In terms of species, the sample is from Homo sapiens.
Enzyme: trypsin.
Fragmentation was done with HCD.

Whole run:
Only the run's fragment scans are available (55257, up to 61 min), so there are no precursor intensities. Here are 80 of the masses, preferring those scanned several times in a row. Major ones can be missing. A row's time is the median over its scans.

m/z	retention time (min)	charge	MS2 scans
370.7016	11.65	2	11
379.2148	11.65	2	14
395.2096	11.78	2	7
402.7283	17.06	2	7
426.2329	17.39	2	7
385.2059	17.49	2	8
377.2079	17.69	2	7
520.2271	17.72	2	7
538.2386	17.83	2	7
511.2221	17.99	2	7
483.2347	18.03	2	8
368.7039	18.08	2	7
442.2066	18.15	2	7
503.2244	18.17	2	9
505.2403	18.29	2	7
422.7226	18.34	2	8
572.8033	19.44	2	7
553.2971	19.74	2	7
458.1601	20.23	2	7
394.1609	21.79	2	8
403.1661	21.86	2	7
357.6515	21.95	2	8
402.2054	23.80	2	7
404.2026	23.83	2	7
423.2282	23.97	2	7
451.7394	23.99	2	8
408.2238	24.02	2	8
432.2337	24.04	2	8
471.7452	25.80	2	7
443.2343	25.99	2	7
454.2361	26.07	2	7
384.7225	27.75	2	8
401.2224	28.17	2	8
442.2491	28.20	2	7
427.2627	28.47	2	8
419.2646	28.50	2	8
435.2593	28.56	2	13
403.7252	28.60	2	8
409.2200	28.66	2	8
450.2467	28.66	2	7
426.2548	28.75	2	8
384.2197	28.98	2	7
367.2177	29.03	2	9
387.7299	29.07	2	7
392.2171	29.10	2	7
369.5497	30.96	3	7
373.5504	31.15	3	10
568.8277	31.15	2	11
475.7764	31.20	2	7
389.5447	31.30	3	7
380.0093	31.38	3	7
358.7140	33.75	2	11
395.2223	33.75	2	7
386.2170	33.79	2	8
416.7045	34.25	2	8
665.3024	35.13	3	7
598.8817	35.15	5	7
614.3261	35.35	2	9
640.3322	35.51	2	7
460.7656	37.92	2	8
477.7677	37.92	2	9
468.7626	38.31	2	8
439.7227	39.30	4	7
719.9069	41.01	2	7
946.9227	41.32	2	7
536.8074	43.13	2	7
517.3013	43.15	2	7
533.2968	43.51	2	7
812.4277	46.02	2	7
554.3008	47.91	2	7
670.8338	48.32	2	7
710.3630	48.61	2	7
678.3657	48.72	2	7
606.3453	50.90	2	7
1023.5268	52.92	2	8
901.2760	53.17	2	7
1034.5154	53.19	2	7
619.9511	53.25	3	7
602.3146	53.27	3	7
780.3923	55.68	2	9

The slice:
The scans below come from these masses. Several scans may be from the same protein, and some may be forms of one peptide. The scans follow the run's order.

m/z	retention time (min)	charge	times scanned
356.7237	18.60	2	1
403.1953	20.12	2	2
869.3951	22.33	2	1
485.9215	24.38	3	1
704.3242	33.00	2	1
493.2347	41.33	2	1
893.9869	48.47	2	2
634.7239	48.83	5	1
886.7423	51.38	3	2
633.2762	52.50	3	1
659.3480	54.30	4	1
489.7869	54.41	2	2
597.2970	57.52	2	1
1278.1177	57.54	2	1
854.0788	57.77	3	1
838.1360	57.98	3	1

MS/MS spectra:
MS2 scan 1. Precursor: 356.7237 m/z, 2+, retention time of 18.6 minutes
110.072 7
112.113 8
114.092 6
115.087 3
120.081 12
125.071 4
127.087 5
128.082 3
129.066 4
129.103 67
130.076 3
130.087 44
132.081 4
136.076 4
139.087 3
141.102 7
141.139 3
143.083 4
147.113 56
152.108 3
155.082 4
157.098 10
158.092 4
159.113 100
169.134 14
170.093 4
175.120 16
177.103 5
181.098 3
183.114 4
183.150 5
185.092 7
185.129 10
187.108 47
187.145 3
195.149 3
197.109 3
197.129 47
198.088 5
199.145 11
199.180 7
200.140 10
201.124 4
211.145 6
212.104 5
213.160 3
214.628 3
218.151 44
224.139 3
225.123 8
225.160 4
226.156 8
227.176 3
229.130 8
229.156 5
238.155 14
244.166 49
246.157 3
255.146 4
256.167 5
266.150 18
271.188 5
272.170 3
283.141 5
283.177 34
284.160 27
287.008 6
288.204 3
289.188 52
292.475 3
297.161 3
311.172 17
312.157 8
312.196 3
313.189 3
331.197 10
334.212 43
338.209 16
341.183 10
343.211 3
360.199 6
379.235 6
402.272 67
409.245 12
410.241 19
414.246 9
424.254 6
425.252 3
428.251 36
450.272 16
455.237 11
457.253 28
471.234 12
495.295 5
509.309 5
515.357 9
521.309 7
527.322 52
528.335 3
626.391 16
Matches:
#1 NT[-18.0106]IIAAK (confidence 0.90)
Labelled peaks: 129.103 [y1-H2O] | 130.087 [y1-NH3] | 147.113 [y1] | 170.093 [a2] | 198.088 [b2] | 200.140 [y2-H2O] | 201.124 [y2-NH3] | 218.151 [y2] | 256.167 [internal-IAA] | 283.177 [a3] | 289.188 [y3] | 311.172 [b3] | 402.272 [y4] | 424.254 [b4] | 495.295 [b5] | 515.357 [y5]

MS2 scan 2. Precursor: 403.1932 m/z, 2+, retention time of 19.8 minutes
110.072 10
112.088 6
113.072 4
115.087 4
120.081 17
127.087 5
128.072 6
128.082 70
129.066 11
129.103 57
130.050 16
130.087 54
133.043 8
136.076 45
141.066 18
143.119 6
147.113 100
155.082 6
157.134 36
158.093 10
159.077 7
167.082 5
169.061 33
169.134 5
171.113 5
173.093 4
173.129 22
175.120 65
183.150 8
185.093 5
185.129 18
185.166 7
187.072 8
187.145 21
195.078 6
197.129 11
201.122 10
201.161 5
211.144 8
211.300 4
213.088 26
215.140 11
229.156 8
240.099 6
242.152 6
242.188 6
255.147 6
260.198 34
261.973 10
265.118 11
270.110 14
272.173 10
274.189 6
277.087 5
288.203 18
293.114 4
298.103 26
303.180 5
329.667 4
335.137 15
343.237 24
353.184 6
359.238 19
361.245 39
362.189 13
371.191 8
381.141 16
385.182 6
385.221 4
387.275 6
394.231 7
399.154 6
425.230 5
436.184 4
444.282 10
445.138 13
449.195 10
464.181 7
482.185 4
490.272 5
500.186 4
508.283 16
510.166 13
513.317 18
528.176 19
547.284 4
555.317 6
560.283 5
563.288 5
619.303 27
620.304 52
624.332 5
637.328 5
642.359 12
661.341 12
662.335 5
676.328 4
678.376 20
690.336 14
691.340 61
Matches:
#1 EGE[-18.0106]M[+15.9949]TLK (confidence 0.60)
#2 E[-18.0106]GEM[+15.9949]TLK (confidence 0.15)
#3 EGEM[+15.9949]T[-18.0106]LK (confidence 0.10)
The fragments leave the site open.
Labelled peaks for the first candidate: 129.103 [y1-H2O] | 130.087 [y1-NH3] | 147.113 [y1] | 159.077 [a2] | 169.061 [b2-H2O] | 187.072 [b2] | 242.188 [y2-H2O] | 260.198 [y2] | 270.110 [a3] | 298.103 [b3] | 329.667 [y6-H2O++] | 343.237 [y3-H2O] | 361.245 [y3] | 371.191 [prec-CH4SO++] | 381.141 [b4-CH4SO] | 444.282 [y4-CH4SO] | 445.138 [b4] | 490.272 [y4-H2O] | 508.283 [y4] | 528.176 [b5-H2O] | 555.317 [y5-CH4SO] | 619.303 [y5] | 676.328 [y6]

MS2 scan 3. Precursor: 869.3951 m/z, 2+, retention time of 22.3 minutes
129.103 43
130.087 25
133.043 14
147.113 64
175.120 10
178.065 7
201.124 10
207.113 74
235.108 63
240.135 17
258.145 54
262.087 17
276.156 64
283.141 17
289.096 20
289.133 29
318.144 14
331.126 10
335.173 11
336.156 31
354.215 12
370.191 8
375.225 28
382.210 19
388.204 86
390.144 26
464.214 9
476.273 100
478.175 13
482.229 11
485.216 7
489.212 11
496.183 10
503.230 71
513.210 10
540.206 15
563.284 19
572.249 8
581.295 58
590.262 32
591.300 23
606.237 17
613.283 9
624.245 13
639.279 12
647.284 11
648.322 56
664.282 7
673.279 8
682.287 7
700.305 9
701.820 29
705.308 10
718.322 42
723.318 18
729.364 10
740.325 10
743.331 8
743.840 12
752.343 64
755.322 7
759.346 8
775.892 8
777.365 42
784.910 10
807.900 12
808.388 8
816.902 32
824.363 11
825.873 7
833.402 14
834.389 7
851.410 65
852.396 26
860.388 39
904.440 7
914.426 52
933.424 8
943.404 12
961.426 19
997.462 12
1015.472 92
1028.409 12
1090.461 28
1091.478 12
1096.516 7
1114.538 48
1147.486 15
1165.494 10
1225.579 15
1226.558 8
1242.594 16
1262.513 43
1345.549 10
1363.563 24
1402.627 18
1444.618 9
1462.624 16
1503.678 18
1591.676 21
Matches:
#1 SFTC[+57.0215]QVTHEGDTVEK (confidence 0.99)
Labelled peaks: 129.103 [y1-H2O] | 130.087 [y1-NH3] | 133.043 [imm(C(cam))] | 147.113 [y1] | 201.124 [internal-VT] | 207.113 [a2] | 235.108 [b2] | 258.145 [y2-H2O] | 262.087 [internal-TC[+57.0215]] | 276.156 [y2] | 289.096 [internal-C[+57.0215]Q] | 318.144 [b3-H2O] | 336.156 [b3] | 375.225 [y3] | 390.144 [internal-TC[+57.0215]Q] | 476.273 [y4] | 478.175 [b4-H2O] | 489.212 [internal-TC[+57.0215]QV] | 496.183 [b4] | 591.300 [y5] | 606.237 [b5-H2O] | 624.245 [b5] | 648.322 [y6] | 673.279 [b12-H2O++] | 682.287 [b12++] | 701.820 [y12++] | 705.308 [b6-H2O] | 723.318 [b6] | 743.331 [y13-H2O++] | 743.840 [y13-H2O++ iso1] | 752.343 [y13++] | 777.365 [y7] | 824.363 [b7] | 825.873 [y14++] | 860.388 [prec-H2O++] | 914.426 [y8] | 933.424 [a8] | 943.404 [b8-H2O] | 961.426 [b8] | 997.462 [y9-H2O] | 1015.472 [y9] | 1090.461 [b9] | 1114.538 [y10] | 1147.486 [b10] | 1225.579 [y11-NH3] | 1242.594 [y11] | 1262.513 [b11] | 1345.549 [b12-H2O] | 1363.563 [b12] | 1402.627 [y12] | 1444.618 [b13-H2O] | 1462.624 [b13] | 1503.678 [y13] | 1591.676 [b14]

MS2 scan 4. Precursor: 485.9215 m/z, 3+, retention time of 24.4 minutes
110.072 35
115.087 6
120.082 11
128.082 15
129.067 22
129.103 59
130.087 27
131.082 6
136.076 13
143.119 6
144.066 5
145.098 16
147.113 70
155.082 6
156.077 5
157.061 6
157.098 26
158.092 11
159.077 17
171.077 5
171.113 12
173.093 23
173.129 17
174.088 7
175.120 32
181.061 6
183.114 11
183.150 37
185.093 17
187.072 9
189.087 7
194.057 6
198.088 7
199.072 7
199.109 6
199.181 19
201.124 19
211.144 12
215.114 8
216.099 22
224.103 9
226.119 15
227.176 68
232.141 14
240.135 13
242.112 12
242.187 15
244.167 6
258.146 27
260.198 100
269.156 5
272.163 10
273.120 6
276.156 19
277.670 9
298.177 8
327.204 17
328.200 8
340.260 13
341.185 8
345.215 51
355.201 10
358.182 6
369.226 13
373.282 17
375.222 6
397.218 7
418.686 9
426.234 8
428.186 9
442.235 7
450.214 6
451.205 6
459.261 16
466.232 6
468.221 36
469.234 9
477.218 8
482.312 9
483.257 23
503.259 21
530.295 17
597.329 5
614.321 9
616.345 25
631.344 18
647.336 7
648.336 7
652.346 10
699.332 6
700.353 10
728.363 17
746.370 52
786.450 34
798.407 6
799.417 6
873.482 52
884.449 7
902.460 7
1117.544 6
Matches:
#1 GAPISQGVDTANPTK (confidence 0.99)
Labelled peaks: 129.067 [b2] | 129.103 [y1-H2O] | 130.087 [y1-NH3] | 147.113 [y1] | 226.119 [b3] | 273.120 [internal-SQG] | 298.177 [internal-PIS] | 327.204 [y3-H2O] | 345.215 [y3] | 426.234 [b5] | 442.235 [y4-NH3] | 459.261 [y4] | 483.257 [internal-PISQG] | 530.295 [y5] | 614.321 [y6-NH3] | 631.344 [y6] | 728.363 [y7-H2O] | 746.370 [y7] | 884.449 [y9-H2O] | 902.460 [y9] | 1117.544 [y11]

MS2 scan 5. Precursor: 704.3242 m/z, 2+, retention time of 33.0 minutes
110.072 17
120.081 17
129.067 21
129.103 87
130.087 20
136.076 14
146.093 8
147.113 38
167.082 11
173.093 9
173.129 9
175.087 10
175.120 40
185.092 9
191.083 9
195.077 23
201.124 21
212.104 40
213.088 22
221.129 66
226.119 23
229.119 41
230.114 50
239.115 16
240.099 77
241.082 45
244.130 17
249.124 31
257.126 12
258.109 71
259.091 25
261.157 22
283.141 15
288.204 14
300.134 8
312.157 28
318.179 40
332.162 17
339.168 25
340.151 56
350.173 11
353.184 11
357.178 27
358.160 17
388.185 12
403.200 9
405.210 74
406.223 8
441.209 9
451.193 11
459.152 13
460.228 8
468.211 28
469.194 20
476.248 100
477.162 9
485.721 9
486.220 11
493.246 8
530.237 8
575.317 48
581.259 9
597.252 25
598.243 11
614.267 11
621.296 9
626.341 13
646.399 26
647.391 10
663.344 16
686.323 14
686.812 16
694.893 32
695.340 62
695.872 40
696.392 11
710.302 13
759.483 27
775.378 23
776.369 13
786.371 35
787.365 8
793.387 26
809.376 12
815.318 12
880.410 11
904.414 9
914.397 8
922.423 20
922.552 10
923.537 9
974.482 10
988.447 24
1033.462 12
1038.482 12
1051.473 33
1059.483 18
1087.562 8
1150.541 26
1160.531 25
Matches:
#1 QEVEEW[+31.9898]VASGNK (confidence 0.90)
Labelled peaks: 129.103 [y1-H2O] | 130.087 [y1-NH3] | 147.113 [y1] | 201.124 [internal-EV-CO] | 229.119 [internal-EV] | 230.114 [a2] | 240.099 [b2-H2O] | 241.082 [b2-NH3] | 244.130 [y2-NH3] | 258.109 [b2] | 261.157 [y2] | 318.179 [y3] | 339.168 [b3-H2O] | 340.151 [b3-NH3] | 357.178 [b3] | 358.160 [internal-EVE] | 388.185 [y4-NH3] | 405.210 [y4] | 459.152 [internal-EEW[+31.9898]-H2O] | 468.211 [b4-H2O] | 469.194 [b4-NH3] | 476.248 [y5] | 477.162 [internal-EEW[+31.9898]] | 486.220 [b4] | 575.317 [y6] | 597.252 [b5-H2O] | 598.243 [b5-NH3] | 775.378 [y7-H2O] | 793.387 [y7] | 815.318 [b6-H2O] | 904.414 [y8-H2O] | 914.397 [b7-H2O] | 922.423 [y8] | 1033.462 [y9-H2O] | 1051.473 [y9] | 1150.541 [y10]

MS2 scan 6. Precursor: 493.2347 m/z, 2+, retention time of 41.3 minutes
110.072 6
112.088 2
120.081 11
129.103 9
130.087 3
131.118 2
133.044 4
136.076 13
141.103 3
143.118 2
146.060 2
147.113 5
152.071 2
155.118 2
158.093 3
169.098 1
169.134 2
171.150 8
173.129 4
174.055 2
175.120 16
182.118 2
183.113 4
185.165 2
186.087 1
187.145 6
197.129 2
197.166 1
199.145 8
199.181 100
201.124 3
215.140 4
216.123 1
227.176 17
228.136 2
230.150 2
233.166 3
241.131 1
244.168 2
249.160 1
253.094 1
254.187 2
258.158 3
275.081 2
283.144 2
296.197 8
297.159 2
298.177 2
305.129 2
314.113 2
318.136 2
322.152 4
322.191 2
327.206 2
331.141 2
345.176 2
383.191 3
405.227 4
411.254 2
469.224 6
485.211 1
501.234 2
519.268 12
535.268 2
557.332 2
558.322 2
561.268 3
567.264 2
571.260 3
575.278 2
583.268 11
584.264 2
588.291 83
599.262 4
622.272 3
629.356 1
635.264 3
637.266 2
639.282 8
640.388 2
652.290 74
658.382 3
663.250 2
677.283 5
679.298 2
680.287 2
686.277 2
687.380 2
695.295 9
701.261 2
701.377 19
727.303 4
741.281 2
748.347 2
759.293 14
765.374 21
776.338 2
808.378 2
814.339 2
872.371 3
Matches:
#1 LLC[+57.0215]NFM[+31.9898]R (confidence 0.75)
Labelled peaks: 112.088 [imm(R-NH3)] | 120.081 [imm(F)] | 133.044 [imm(C(cam))] | 158.093 [y1-NH3] | 175.120 [y1] | 199.181 [a2] | 227.176 [b2] | 599.262 [y4] | 759.293 [y5] | 872.371 [y6]

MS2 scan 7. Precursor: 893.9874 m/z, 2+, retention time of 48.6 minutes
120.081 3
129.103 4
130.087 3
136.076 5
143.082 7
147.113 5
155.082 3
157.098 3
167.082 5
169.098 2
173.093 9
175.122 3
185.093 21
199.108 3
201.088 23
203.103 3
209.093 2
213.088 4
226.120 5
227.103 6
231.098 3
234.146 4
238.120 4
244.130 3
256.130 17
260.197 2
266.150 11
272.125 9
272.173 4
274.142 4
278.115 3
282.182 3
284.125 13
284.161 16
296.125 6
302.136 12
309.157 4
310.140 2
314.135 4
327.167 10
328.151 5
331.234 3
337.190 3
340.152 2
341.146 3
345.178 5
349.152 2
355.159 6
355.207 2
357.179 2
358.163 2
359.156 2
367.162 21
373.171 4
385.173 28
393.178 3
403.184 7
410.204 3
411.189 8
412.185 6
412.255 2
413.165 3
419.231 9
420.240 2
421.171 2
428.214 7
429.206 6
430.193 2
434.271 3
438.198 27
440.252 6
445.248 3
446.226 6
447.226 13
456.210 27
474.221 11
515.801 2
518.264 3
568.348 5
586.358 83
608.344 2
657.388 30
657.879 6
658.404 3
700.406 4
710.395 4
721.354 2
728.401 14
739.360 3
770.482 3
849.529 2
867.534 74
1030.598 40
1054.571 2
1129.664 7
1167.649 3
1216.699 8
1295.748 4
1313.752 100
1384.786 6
Matches:
#1 AETTAPSVYPLAPGTALK (confidence 0.99)
Labelled peaks: 129.103 [y1-H2O] | 130.087 [y1-NH3] | 136.076 [imm(Y)] | 147.113 [y1] | 155.082 [internal-PG] | 157.098 [internal-PS-CO] | 167.082 [internal-PS-H2O] | 169.098 [internal-AP] | 173.093 [a2] | 185.093 [internal-PS] | 201.088 [b2] | 203.103 [internal-TT] | 213.088 [internal-ET-H2O] | 226.120 [internal-APG] | 231.098 [internal-ET] | 238.120 [internal-APS-H2O] | 256.130 [internal-APS] | 260.197 [y2] | 266.150 [internal-PSV-H2O] | 274.142 [a3] | 282.182 [internal-PLA] | 284.125 [b3-H2O] | 284.161 [internal-PSV] | 302.136 [b3] | 327.167 [internal-APGT] | 331.234 [y3] | 357.179 [internal-TAPS] | 385.173 [b4-H2O] | 403.184 [b4] | 434.271 [y9++] | 440.252 [internal-PGTAL] | 445.248 [internal-YPLA] | 446.226 [a5] | 447.226 [internal-PSVY] | 456.210 [b5-H2O] | 474.221 [b5] | 515.801 [y10++] | 568.348 [y6-H2O] | 586.358 [y6] | 739.360 [b8-H2O] | 770.482 [y8] | 849.529 [y9-H2O] | 867.534 [y9] | 1030.598 [y10] | 1129.664 [y11] | 1216.699 [y12] | 1295.748 [y13-H2O] | 1313.752 [y13] | 1384.786 [y14]

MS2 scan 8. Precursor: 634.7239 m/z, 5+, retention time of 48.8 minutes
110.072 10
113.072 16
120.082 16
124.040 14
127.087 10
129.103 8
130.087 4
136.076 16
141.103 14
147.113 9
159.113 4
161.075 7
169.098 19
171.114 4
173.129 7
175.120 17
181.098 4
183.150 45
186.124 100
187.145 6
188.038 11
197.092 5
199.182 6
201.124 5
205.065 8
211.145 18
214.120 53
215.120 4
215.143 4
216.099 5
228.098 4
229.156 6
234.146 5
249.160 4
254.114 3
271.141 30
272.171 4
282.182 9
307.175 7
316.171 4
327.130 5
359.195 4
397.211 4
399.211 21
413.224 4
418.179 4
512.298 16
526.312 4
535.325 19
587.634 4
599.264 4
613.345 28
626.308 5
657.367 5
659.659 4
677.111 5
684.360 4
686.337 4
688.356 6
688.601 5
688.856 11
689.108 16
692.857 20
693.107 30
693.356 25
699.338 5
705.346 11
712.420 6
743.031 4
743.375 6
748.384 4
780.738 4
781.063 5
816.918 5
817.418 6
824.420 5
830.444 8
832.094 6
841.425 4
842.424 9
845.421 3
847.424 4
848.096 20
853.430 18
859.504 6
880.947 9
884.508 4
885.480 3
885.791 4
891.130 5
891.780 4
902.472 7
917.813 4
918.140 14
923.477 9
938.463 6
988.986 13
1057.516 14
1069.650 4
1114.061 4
Matches:
#1 NVGM[+15.9949]PIAMLLHTDGAHERPGGDATVTISHR (confidence 0.80)
#2 NVGMPIAM[+15.9949]LLHTDGAHERPGGDATVTISHR (confidence 0.20)
The fragments leave the site open.
Labelled peaks for the first candidate: 110.072 [imm(H)] | 173.129 [internal-TV-CO] | 175.120 [y1] | 183.150 [internal-PI-CO] | 186.124 [a2] | 197.092 [b2-NH3] | 201.124 [internal-TV] | 205.065 [internal-GM[+15.9949]] | 211.145 [internal-PI] | 214.120 [b2] | 254.114 [b3-NH3] | 271.141 [b3] | 282.182 [internal-PIA] | 307.175 [y5++] | 316.171 [internal-IAM] | 327.130 [internal-PGGD] | 399.211 [y3] | 413.224 [internal-PIAM] | 418.179 [b4] | 512.298 [y4] | 587.634 [y17+++] | 613.345 [y5] | 659.659 [y19+++] | 686.337 [b19+++] | 705.346 [b13++] | 712.420 [y6] | 743.031 [y21+++] | 748.384 [y14++] | 780.738 [y22+++] | 816.918 [y15++] | 817.418 [y15++ iso1] | 824.420 [y23+++] | 848.096 [y24+++] | 880.947 [y17++] | 884.508 [y8] | 885.791 [y25+++] | 918.140 [y26+++] | 938.463 [y18++] | 988.986 [y19++] | 1057.516 [b20++] | 1114.061 [y21++]

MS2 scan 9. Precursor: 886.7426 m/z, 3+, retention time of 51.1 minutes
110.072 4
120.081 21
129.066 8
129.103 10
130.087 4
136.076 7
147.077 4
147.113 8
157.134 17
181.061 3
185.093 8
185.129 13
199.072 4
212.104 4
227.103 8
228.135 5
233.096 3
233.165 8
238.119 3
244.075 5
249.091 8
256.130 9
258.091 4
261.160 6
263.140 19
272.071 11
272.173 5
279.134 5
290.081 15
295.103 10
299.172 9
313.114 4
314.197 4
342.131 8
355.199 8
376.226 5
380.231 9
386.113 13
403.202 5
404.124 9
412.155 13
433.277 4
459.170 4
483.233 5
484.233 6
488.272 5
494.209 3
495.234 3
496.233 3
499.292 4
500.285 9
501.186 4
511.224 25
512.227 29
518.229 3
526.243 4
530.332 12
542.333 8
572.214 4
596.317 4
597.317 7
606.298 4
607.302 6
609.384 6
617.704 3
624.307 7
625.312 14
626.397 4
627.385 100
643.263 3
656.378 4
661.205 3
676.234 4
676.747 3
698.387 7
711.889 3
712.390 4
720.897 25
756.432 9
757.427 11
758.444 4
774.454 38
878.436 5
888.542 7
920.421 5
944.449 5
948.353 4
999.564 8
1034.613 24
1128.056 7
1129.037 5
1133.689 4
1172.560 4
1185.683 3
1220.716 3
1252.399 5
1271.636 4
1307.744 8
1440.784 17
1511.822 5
Matches:
#1 EC[+57.0215]NPC[+57.0215]GC[+57.0215]TGSEVSSVFIFPPK[+57.0215]TK (confidence 0.75)
Labelled peaks: 120.081 [imm(F)] | 129.103 [y1-H2O] | 130.087 [y1-NH3] | 147.113 [y1] | 272.071 [b2-H2O] | 290.081 [b2] | 314.197 [y5++] | 380.231 [internal-PPK[+57.0215]] | 386.113 [b3-H2O] | 404.124 [b3] | 433.277 [y3] | 501.186 [b4] | 530.332 [y4] | 609.384 [y5-H2O] | 627.385 [y5] | 661.205 [b5] | 756.432 [y6-H2O] | 757.427 [y6-NH3] | 774.454 [y6] | 1034.613 [y8] | 1128.056 [y20++] | 1133.689 [y9] | 1220.716 [y10] | 1252.399 [b11] | 1307.744 [y11]

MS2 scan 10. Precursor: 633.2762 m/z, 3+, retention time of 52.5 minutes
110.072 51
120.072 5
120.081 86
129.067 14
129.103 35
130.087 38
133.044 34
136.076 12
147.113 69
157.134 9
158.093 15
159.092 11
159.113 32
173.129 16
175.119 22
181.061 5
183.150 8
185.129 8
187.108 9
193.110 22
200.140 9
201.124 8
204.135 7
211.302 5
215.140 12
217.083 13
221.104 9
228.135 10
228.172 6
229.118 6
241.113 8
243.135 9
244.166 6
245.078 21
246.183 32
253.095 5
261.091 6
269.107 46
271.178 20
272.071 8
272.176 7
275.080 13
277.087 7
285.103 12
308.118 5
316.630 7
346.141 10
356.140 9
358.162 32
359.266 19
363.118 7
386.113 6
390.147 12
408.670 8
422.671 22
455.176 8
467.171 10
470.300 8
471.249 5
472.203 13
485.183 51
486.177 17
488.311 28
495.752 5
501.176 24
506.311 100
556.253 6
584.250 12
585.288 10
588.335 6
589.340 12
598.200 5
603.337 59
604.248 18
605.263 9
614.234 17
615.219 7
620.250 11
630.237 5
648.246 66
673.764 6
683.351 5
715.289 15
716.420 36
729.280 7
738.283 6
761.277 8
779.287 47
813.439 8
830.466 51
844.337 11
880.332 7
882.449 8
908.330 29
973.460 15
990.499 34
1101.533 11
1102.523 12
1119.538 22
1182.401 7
Matches:
#1 HMSEFM[+15.9949]EC[+57.0215]NLN[+0.9840]ELVK (confidence 0.90)
#2 HM[+15.9949]SEFMEC[+57.0215]NLN[+0.9840]ELVK (confidence 0.05)
The fragments leave the site open.
Labelled peaks for the first candidate: 110.072 [imm(H)] | 120.081 [imm(F)] | 129.103 [y1-H2O] | 130.087 [y1-NH3] | 133.044 [imm(C(cam))] | 147.113 [y1] | 200.140 [internal-NL-CO] | 201.124 [internal-LN[+0.9840]-CO] | 215.140 [internal-EL-CO] | 217.083 [internal-SE] | 228.135 [internal-NL] | 228.172 [y2-H2O] | 229.118 [internal-LN[+0.9840]] | 241.113 [a2] | 243.135 [internal-EL] | 245.078 [internal-N[+0.9840]E] | 246.183 [y2] | 269.107 [b2] | 275.080 [internal-C[+57.0215]N] | 277.087 [internal-M[+15.9949]E] | 316.630 [b5++] | 356.140 [b3] | 358.162 [internal-LN[+0.9840]E] | 359.266 [y3] | 390.147 [b6++] | 467.171 [b4-H2O] | 470.300 [y4-H2O] | 471.249 [internal-LN[+0.9840]EL] | 472.203 [internal-NLN[+0.9840]E] | 485.183 [b4] | 488.311 [y4] | 495.752 [y8++] | 603.337 [y5] | 648.246 [b10++] | 715.289 [b6-CH4SO] | 716.420 [y6] | 761.277 [b6-H2O] | 779.287 [b6] | 813.439 [y7-NH3] | 830.466 [y7] | 844.337 [b7-CH4SO] | 880.332 [a7] | 908.330 [b7] | 973.460 [y8-NH3] | 990.499 [y8] | 1101.533 [y9-H2O] | 1119.538 [y9] | 1182.401 [b9]

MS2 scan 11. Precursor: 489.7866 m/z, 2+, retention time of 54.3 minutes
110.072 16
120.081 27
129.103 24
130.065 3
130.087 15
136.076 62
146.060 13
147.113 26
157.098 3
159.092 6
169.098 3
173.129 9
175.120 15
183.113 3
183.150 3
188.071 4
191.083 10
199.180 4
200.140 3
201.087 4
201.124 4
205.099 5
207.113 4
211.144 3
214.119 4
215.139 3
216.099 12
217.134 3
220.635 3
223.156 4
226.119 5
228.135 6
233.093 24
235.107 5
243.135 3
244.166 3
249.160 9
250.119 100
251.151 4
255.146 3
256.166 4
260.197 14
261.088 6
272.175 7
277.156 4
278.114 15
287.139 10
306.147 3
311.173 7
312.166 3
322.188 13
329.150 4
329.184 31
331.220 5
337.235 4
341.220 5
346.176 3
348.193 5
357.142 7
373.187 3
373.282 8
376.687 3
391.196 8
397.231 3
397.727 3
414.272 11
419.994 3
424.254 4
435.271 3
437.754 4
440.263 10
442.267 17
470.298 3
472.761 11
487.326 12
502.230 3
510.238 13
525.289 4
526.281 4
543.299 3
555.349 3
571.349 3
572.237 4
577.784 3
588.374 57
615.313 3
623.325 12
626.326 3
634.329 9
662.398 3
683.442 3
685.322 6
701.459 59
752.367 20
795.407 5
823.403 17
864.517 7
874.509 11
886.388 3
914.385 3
Matches:
#1 NYLTNLLK (confidence 0.99)
Labelled peaks: 129.103 [y1-H2O] | 130.087 [y1-NH3] | 136.076 [imm(Y)] | 147.113 [y1] | 200.140 [internal-NL-CO] | 215.139 [internal-LT] | 216.099 [internal-TN] | 228.135 [internal-NL] | 244.166 [y4++] | 249.160 [internal-YL-CO] | 250.119 [a2] | 260.197 [y2] | 261.088 [b2-NH3] | 277.156 [internal-YL] | 278.114 [b2] | 311.173 [internal-LTN-H2O] | 329.184 [internal-LTN] | 341.220 [internal-NLL] | 373.187 [b3-H2O] | 373.282 [y3] | 391.196 [b3] | 424.254 [y7-NH3++] | 442.267 [internal-LTNL] | 470.298 [y4-NH3] | 487.326 [y4] | 571.349 [y5-NH3] | 588.374 [y5] | 683.442 [y6-H2O] | 701.459 [y6] | 864.517 [y7]

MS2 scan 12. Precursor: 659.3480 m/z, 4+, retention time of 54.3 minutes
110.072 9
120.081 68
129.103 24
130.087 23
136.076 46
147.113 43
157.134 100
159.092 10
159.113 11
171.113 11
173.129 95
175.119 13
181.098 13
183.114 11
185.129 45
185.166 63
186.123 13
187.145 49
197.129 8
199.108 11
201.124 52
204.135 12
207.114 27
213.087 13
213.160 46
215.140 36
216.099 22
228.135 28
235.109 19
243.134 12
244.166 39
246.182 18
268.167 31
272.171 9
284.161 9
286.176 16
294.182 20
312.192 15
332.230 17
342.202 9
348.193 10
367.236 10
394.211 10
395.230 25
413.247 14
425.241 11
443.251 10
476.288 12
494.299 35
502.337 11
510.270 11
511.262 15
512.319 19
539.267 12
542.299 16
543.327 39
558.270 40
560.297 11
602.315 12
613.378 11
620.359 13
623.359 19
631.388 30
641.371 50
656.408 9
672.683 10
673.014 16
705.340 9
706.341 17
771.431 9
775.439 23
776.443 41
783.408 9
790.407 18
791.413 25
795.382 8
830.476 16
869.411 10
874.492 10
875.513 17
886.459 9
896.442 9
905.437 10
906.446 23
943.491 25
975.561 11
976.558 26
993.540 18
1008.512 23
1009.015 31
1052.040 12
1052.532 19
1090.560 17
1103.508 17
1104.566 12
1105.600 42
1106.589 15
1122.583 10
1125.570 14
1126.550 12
Matches:
#1 AITVFSPDGHLFQVEYAQEAVK[+57.0215]K (confidence 0.75)
Labelled peaks: 110.072 [imm(H)] | 120.081 [imm(F)] | 129.103 [y1-H2O] | 130.087 [y1-NH3] | 136.076 [imm(Y)] | 147.113 [y1] | 157.134 [a2] | 185.129 [b2] | 268.167 [b3-H2O] | 286.176 [b3] | 332.230 [y2] | 348.193 [internal-TVF] | 367.236 [b4-H2O] | 502.337 [y4] | 672.683 [y17+++] | 673.014 [y17+++ iso1] | 830.476 [y7] | 993.540 [y8] | 1008.512 [y17++] | 1009.015 [y17++ iso1] | 1052.040 [y18++] | 1052.532 [y18++ iso1] | 1104.566 [y9-H2O] | 1122.583 [y9] | 1125.570 [y19++]

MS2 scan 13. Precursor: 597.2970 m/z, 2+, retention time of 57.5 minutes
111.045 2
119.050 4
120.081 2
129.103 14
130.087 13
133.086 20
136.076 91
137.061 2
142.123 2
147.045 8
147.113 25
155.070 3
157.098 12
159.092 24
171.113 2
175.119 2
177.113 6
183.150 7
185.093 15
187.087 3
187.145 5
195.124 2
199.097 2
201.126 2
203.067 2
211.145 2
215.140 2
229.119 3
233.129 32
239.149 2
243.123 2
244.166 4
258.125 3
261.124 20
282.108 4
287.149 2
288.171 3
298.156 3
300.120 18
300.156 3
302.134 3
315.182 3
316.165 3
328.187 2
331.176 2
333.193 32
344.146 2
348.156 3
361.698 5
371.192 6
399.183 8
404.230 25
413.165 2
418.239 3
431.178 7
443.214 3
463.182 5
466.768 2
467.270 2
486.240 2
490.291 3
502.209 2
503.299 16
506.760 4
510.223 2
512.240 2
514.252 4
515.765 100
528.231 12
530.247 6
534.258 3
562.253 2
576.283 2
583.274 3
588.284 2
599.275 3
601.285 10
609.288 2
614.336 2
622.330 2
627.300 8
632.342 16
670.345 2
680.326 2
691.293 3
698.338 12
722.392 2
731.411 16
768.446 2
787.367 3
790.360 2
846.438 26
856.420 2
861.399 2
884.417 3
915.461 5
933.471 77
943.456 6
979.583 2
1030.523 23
Matches:
#1 YPSDVEVAWK (confidence 0.99)
Labelled peaks: 129.103 [y1-H2O] | 130.087 [y1-NH3] | 136.076 [imm(Y)] | 147.113 [y1] | 157.098 [internal-PS-CO] | 159.092 [imm(W)] | 171.113 [internal-VA] | 185.093 [internal-PS] | 203.067 [internal-SD] | 229.119 [internal-VE] | 233.129 [a2] | 258.125 [internal-AW] | 261.124 [b2] | 282.108 [internal-PSD-H2O] | 300.120 [internal-PSD] | 300.156 [internal-EVA] | 302.134 [internal-SDV] | 315.182 [y2-H2O] | 316.165 [y2-NH3] | 328.187 [internal-VEV] | 333.193 [y2] | 344.146 [internal-DVE] | 348.156 [b3] | 404.230 [y3] | 431.178 [internal-SDVE] | 443.214 [internal-DVEV] | 463.182 [b4] | 503.299 [y4] | 506.760 [y9-H2O++] | 515.765 [y9++] | 528.231 [internal-PSDVE] | 534.258 [a5] | 562.253 [b5] | 614.336 [y5-H2O] | 627.300 [internal-PSDVEV] | 632.342 [y5] | 691.293 [b6] | 731.411 [y6] | 790.360 [b7] | 846.438 [y7] | 861.399 [b8] | 915.461 [y8-H2O] | 933.471 [y8] | 1030.523 [y9]

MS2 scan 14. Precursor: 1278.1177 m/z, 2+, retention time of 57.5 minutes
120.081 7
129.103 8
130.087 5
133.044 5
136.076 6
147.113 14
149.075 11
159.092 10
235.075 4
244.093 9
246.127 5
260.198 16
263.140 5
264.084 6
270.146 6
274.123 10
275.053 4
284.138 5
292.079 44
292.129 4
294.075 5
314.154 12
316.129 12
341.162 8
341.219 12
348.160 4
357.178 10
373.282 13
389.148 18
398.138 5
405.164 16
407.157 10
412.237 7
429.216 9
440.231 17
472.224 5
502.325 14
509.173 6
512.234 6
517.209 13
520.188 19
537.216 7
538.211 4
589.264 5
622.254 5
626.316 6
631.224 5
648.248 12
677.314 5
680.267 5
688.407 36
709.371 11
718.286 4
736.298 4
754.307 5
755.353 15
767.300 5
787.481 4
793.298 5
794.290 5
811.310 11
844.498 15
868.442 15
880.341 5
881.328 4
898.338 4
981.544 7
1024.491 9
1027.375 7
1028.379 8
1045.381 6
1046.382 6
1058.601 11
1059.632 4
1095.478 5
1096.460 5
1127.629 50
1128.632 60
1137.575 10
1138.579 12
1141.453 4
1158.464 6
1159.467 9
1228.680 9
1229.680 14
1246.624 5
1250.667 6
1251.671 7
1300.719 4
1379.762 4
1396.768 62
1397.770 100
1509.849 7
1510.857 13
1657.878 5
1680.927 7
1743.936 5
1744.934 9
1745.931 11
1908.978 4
Matches:
#1 MC[+57.0215]LDQYSM[+15.9949]LPATPWGVWEIIK picked at isotope +1 (confidence 0.99)
Labelled peaks: 129.103 [y1-H2O] | 130.087 [y1-NH3] | 133.044 [imm(C(cam))] | 136.076 [imm(Y)] | 147.113 [y1] | 159.092 [imm(W)] | 260.198 [y2] | 264.084 [a2] | 270.146 [internal-PAT] | 292.079 [b2] | 341.162 [internal-PWG] | 348.160 [internal-SM[+15.9949]L] | 357.178 [internal-LDQ] | 373.282 [y3] | 389.148 [internal-C[+57.0215]LD] | 398.138 [internal-YSM[+15.9949]] | 405.164 [b3] | 407.157 [internal-DQY] | 429.216 [internal-WEI] | 440.231 [internal-PWGV] | 472.224 [internal-GVWE] | 502.325 [y4] | 517.209 [internal-C[+57.0215]LDQ] | 520.188 [b4] | 631.224 [b5-NH3] | 648.248 [b5] | 688.407 [y5] | 755.353 [internal-PWGVWE] | 787.481 [y6] | 793.298 [b6-H2O] | 794.290 [b6-NH3] | 811.310 [b6] | 844.498 [y7] | 880.341 [b7-H2O] | 881.328 [b7-NH3] | 898.338 [b7] | 1027.375 [b8-H2O] | 1028.379 [b8-H2O iso1] | 1045.381 [b8] | 1046.382 [b8 iso1] | 1127.629 [y9] | 1128.632 [y9 iso1] | 1141.453 [b9-NH3] | 1158.464 [b9] | 1159.467 [b9 iso1] | 1228.680 [y10] | 1229.680 [y10 iso1] | 1396.768 [y12] | 1397.770 [y12 iso1] | 1509.849 [y13] | 1510.857 [y13 iso1] | 1743.936 [y15] | 1744.934 [y15 iso1] | 1745.931 [y15 iso2]

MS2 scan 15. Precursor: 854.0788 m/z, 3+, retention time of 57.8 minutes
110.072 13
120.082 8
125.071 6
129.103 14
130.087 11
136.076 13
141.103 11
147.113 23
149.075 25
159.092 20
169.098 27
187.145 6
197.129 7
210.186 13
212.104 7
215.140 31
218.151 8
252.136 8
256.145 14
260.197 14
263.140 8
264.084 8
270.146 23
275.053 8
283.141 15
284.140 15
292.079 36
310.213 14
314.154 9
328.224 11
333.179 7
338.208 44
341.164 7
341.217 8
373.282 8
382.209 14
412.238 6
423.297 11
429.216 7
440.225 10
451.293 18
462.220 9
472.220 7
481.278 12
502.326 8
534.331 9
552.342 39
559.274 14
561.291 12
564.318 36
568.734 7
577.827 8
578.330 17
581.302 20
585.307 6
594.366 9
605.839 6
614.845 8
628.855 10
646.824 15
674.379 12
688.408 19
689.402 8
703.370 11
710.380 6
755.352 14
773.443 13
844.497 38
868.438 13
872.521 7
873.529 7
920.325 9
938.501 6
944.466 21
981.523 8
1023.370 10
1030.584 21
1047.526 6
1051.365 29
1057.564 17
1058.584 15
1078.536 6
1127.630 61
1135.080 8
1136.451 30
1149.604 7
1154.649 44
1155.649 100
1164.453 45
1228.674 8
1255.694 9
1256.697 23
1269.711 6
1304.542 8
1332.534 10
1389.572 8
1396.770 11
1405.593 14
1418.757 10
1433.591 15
Matches:
#1 MC[+57.0215]LDQYSMLPATPWGVWEIIK, carrying a sodium ion in place of a proton (+21.982 Da) at an undetermined site (confidence 0.90)
Labelled peaks: 129.103 [y1-H2O] | 130.087 [y1-NH3] | 136.076 [imm(Y)] | 147.113 [y1] | 159.092 [imm(W)] | 187.145 [y3++] | 252.136 [internal-PAT-H2O] | 260.197 [y2] | 264.084 [a2] | 270.146 [internal-PAT] | 292.079 [b2] | 341.164 [internal-PWG] | 373.282 [y3] | 429.216 [internal-WEI] | 472.220 [internal-GVWE] | 502.326 [y4] | 564.318 [y9++] | 605.839 [y10-H2O++] | 614.845 [y10++] | 688.408 [y5] | 755.352 [internal-PWGVWE] | 844.497 [y7] | 920.325 [b7] | 1023.370 [a8] | 1030.584 [y8] | 1051.365 [b8] | 1078.536 [y18++] | 1127.630 [y9] | 1135.080 [y19++] | 1136.451 [a9] | 1164.453 [b9] | 1228.674 [y10] | 1304.542 [a11] | 1332.534 [b11] | 1396.770 [y12] | 1405.593 [a12] | 1433.591 [b12]

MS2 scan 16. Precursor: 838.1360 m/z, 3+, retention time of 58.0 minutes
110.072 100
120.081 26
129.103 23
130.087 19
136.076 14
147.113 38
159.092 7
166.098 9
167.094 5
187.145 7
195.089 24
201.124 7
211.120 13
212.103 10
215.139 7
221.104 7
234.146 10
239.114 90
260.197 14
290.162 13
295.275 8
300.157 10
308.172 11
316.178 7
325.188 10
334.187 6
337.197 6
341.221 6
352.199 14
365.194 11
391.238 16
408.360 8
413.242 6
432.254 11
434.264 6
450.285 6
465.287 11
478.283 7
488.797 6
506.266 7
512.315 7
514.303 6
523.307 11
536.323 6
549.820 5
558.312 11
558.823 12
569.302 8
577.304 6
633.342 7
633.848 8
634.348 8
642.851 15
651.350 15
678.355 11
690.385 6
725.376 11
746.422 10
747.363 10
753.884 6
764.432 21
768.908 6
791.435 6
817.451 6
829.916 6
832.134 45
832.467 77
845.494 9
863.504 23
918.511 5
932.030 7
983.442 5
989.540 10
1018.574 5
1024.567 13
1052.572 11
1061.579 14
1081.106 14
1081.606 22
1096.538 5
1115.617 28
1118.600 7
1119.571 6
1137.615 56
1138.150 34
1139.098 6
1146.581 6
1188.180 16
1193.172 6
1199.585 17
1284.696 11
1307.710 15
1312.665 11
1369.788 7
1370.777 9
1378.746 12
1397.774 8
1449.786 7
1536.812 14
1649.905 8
Matches: unidentified

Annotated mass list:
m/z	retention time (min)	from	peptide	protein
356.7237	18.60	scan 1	NT[-18.0106]IIAAK	MTHFD2 (or a close relative)
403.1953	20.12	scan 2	EGE[-18.0106]M[+15.9949]TLK (site uncertain)	PSMA4
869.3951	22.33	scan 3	SFTC[+57.0215]QVTHEGDTVEK	-
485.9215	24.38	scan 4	GAPISQGVDTANPTK	-
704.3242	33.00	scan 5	QEVEEW[+31.9898]VASGNK	MTHFD2
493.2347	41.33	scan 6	LLC[+57.0215]NFM[+31.9898]R (uncertain)	PSMA1, if the peptide is right
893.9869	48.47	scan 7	AETTAPSVYPLAPGTALK	-
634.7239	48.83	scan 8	NVGM[+15.9949]PIAMLLHTDGAHERPGGDATVTISHR (site uncertain)	MTHFD2
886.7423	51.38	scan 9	EC[+57.0215]NPC[+57.0215]GC[+57.0215]TGSEVSSVFIFPPK[+57.0215]TK (uncertain)	-
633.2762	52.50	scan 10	HMSEFM[+15.9949]EC[+57.0215]NLN[+0.9840]ELVK (site uncertain)	PSMA1
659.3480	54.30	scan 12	AITVFSPDGHLFQVEYAQEAVK[+57.0215]K (uncertain)	PSMA7 (or a close relative), if the peptide is right
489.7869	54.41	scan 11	NYLTNLLK	CUL1
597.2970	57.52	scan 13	YPSDVEVAWK	-
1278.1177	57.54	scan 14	MC[+57.0215]LDQYSM[+15.9949]LPATPWGVWEIIK picked at isotope +1	MTHFD2
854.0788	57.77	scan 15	MC[+57.0215]LDQYSMLPATPWGVWEIIK, carrying a sodium ion in place of a proton (+21.982 Da) at an undetermined site	MTHFD2
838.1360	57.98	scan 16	no label	-

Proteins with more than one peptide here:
- Scans 1, 5, 8, 14 and 15: 4 peptides of Bifunctional methylenetetrahydrofolate dehydrogenase/cyclohydrolase, mitochondrial (MTHFD2, P13995). These scans cover residues 55-66, 165-185, 204-233 and 323-329 of its 350 residues. 1 of the peptides could also come from a close relative.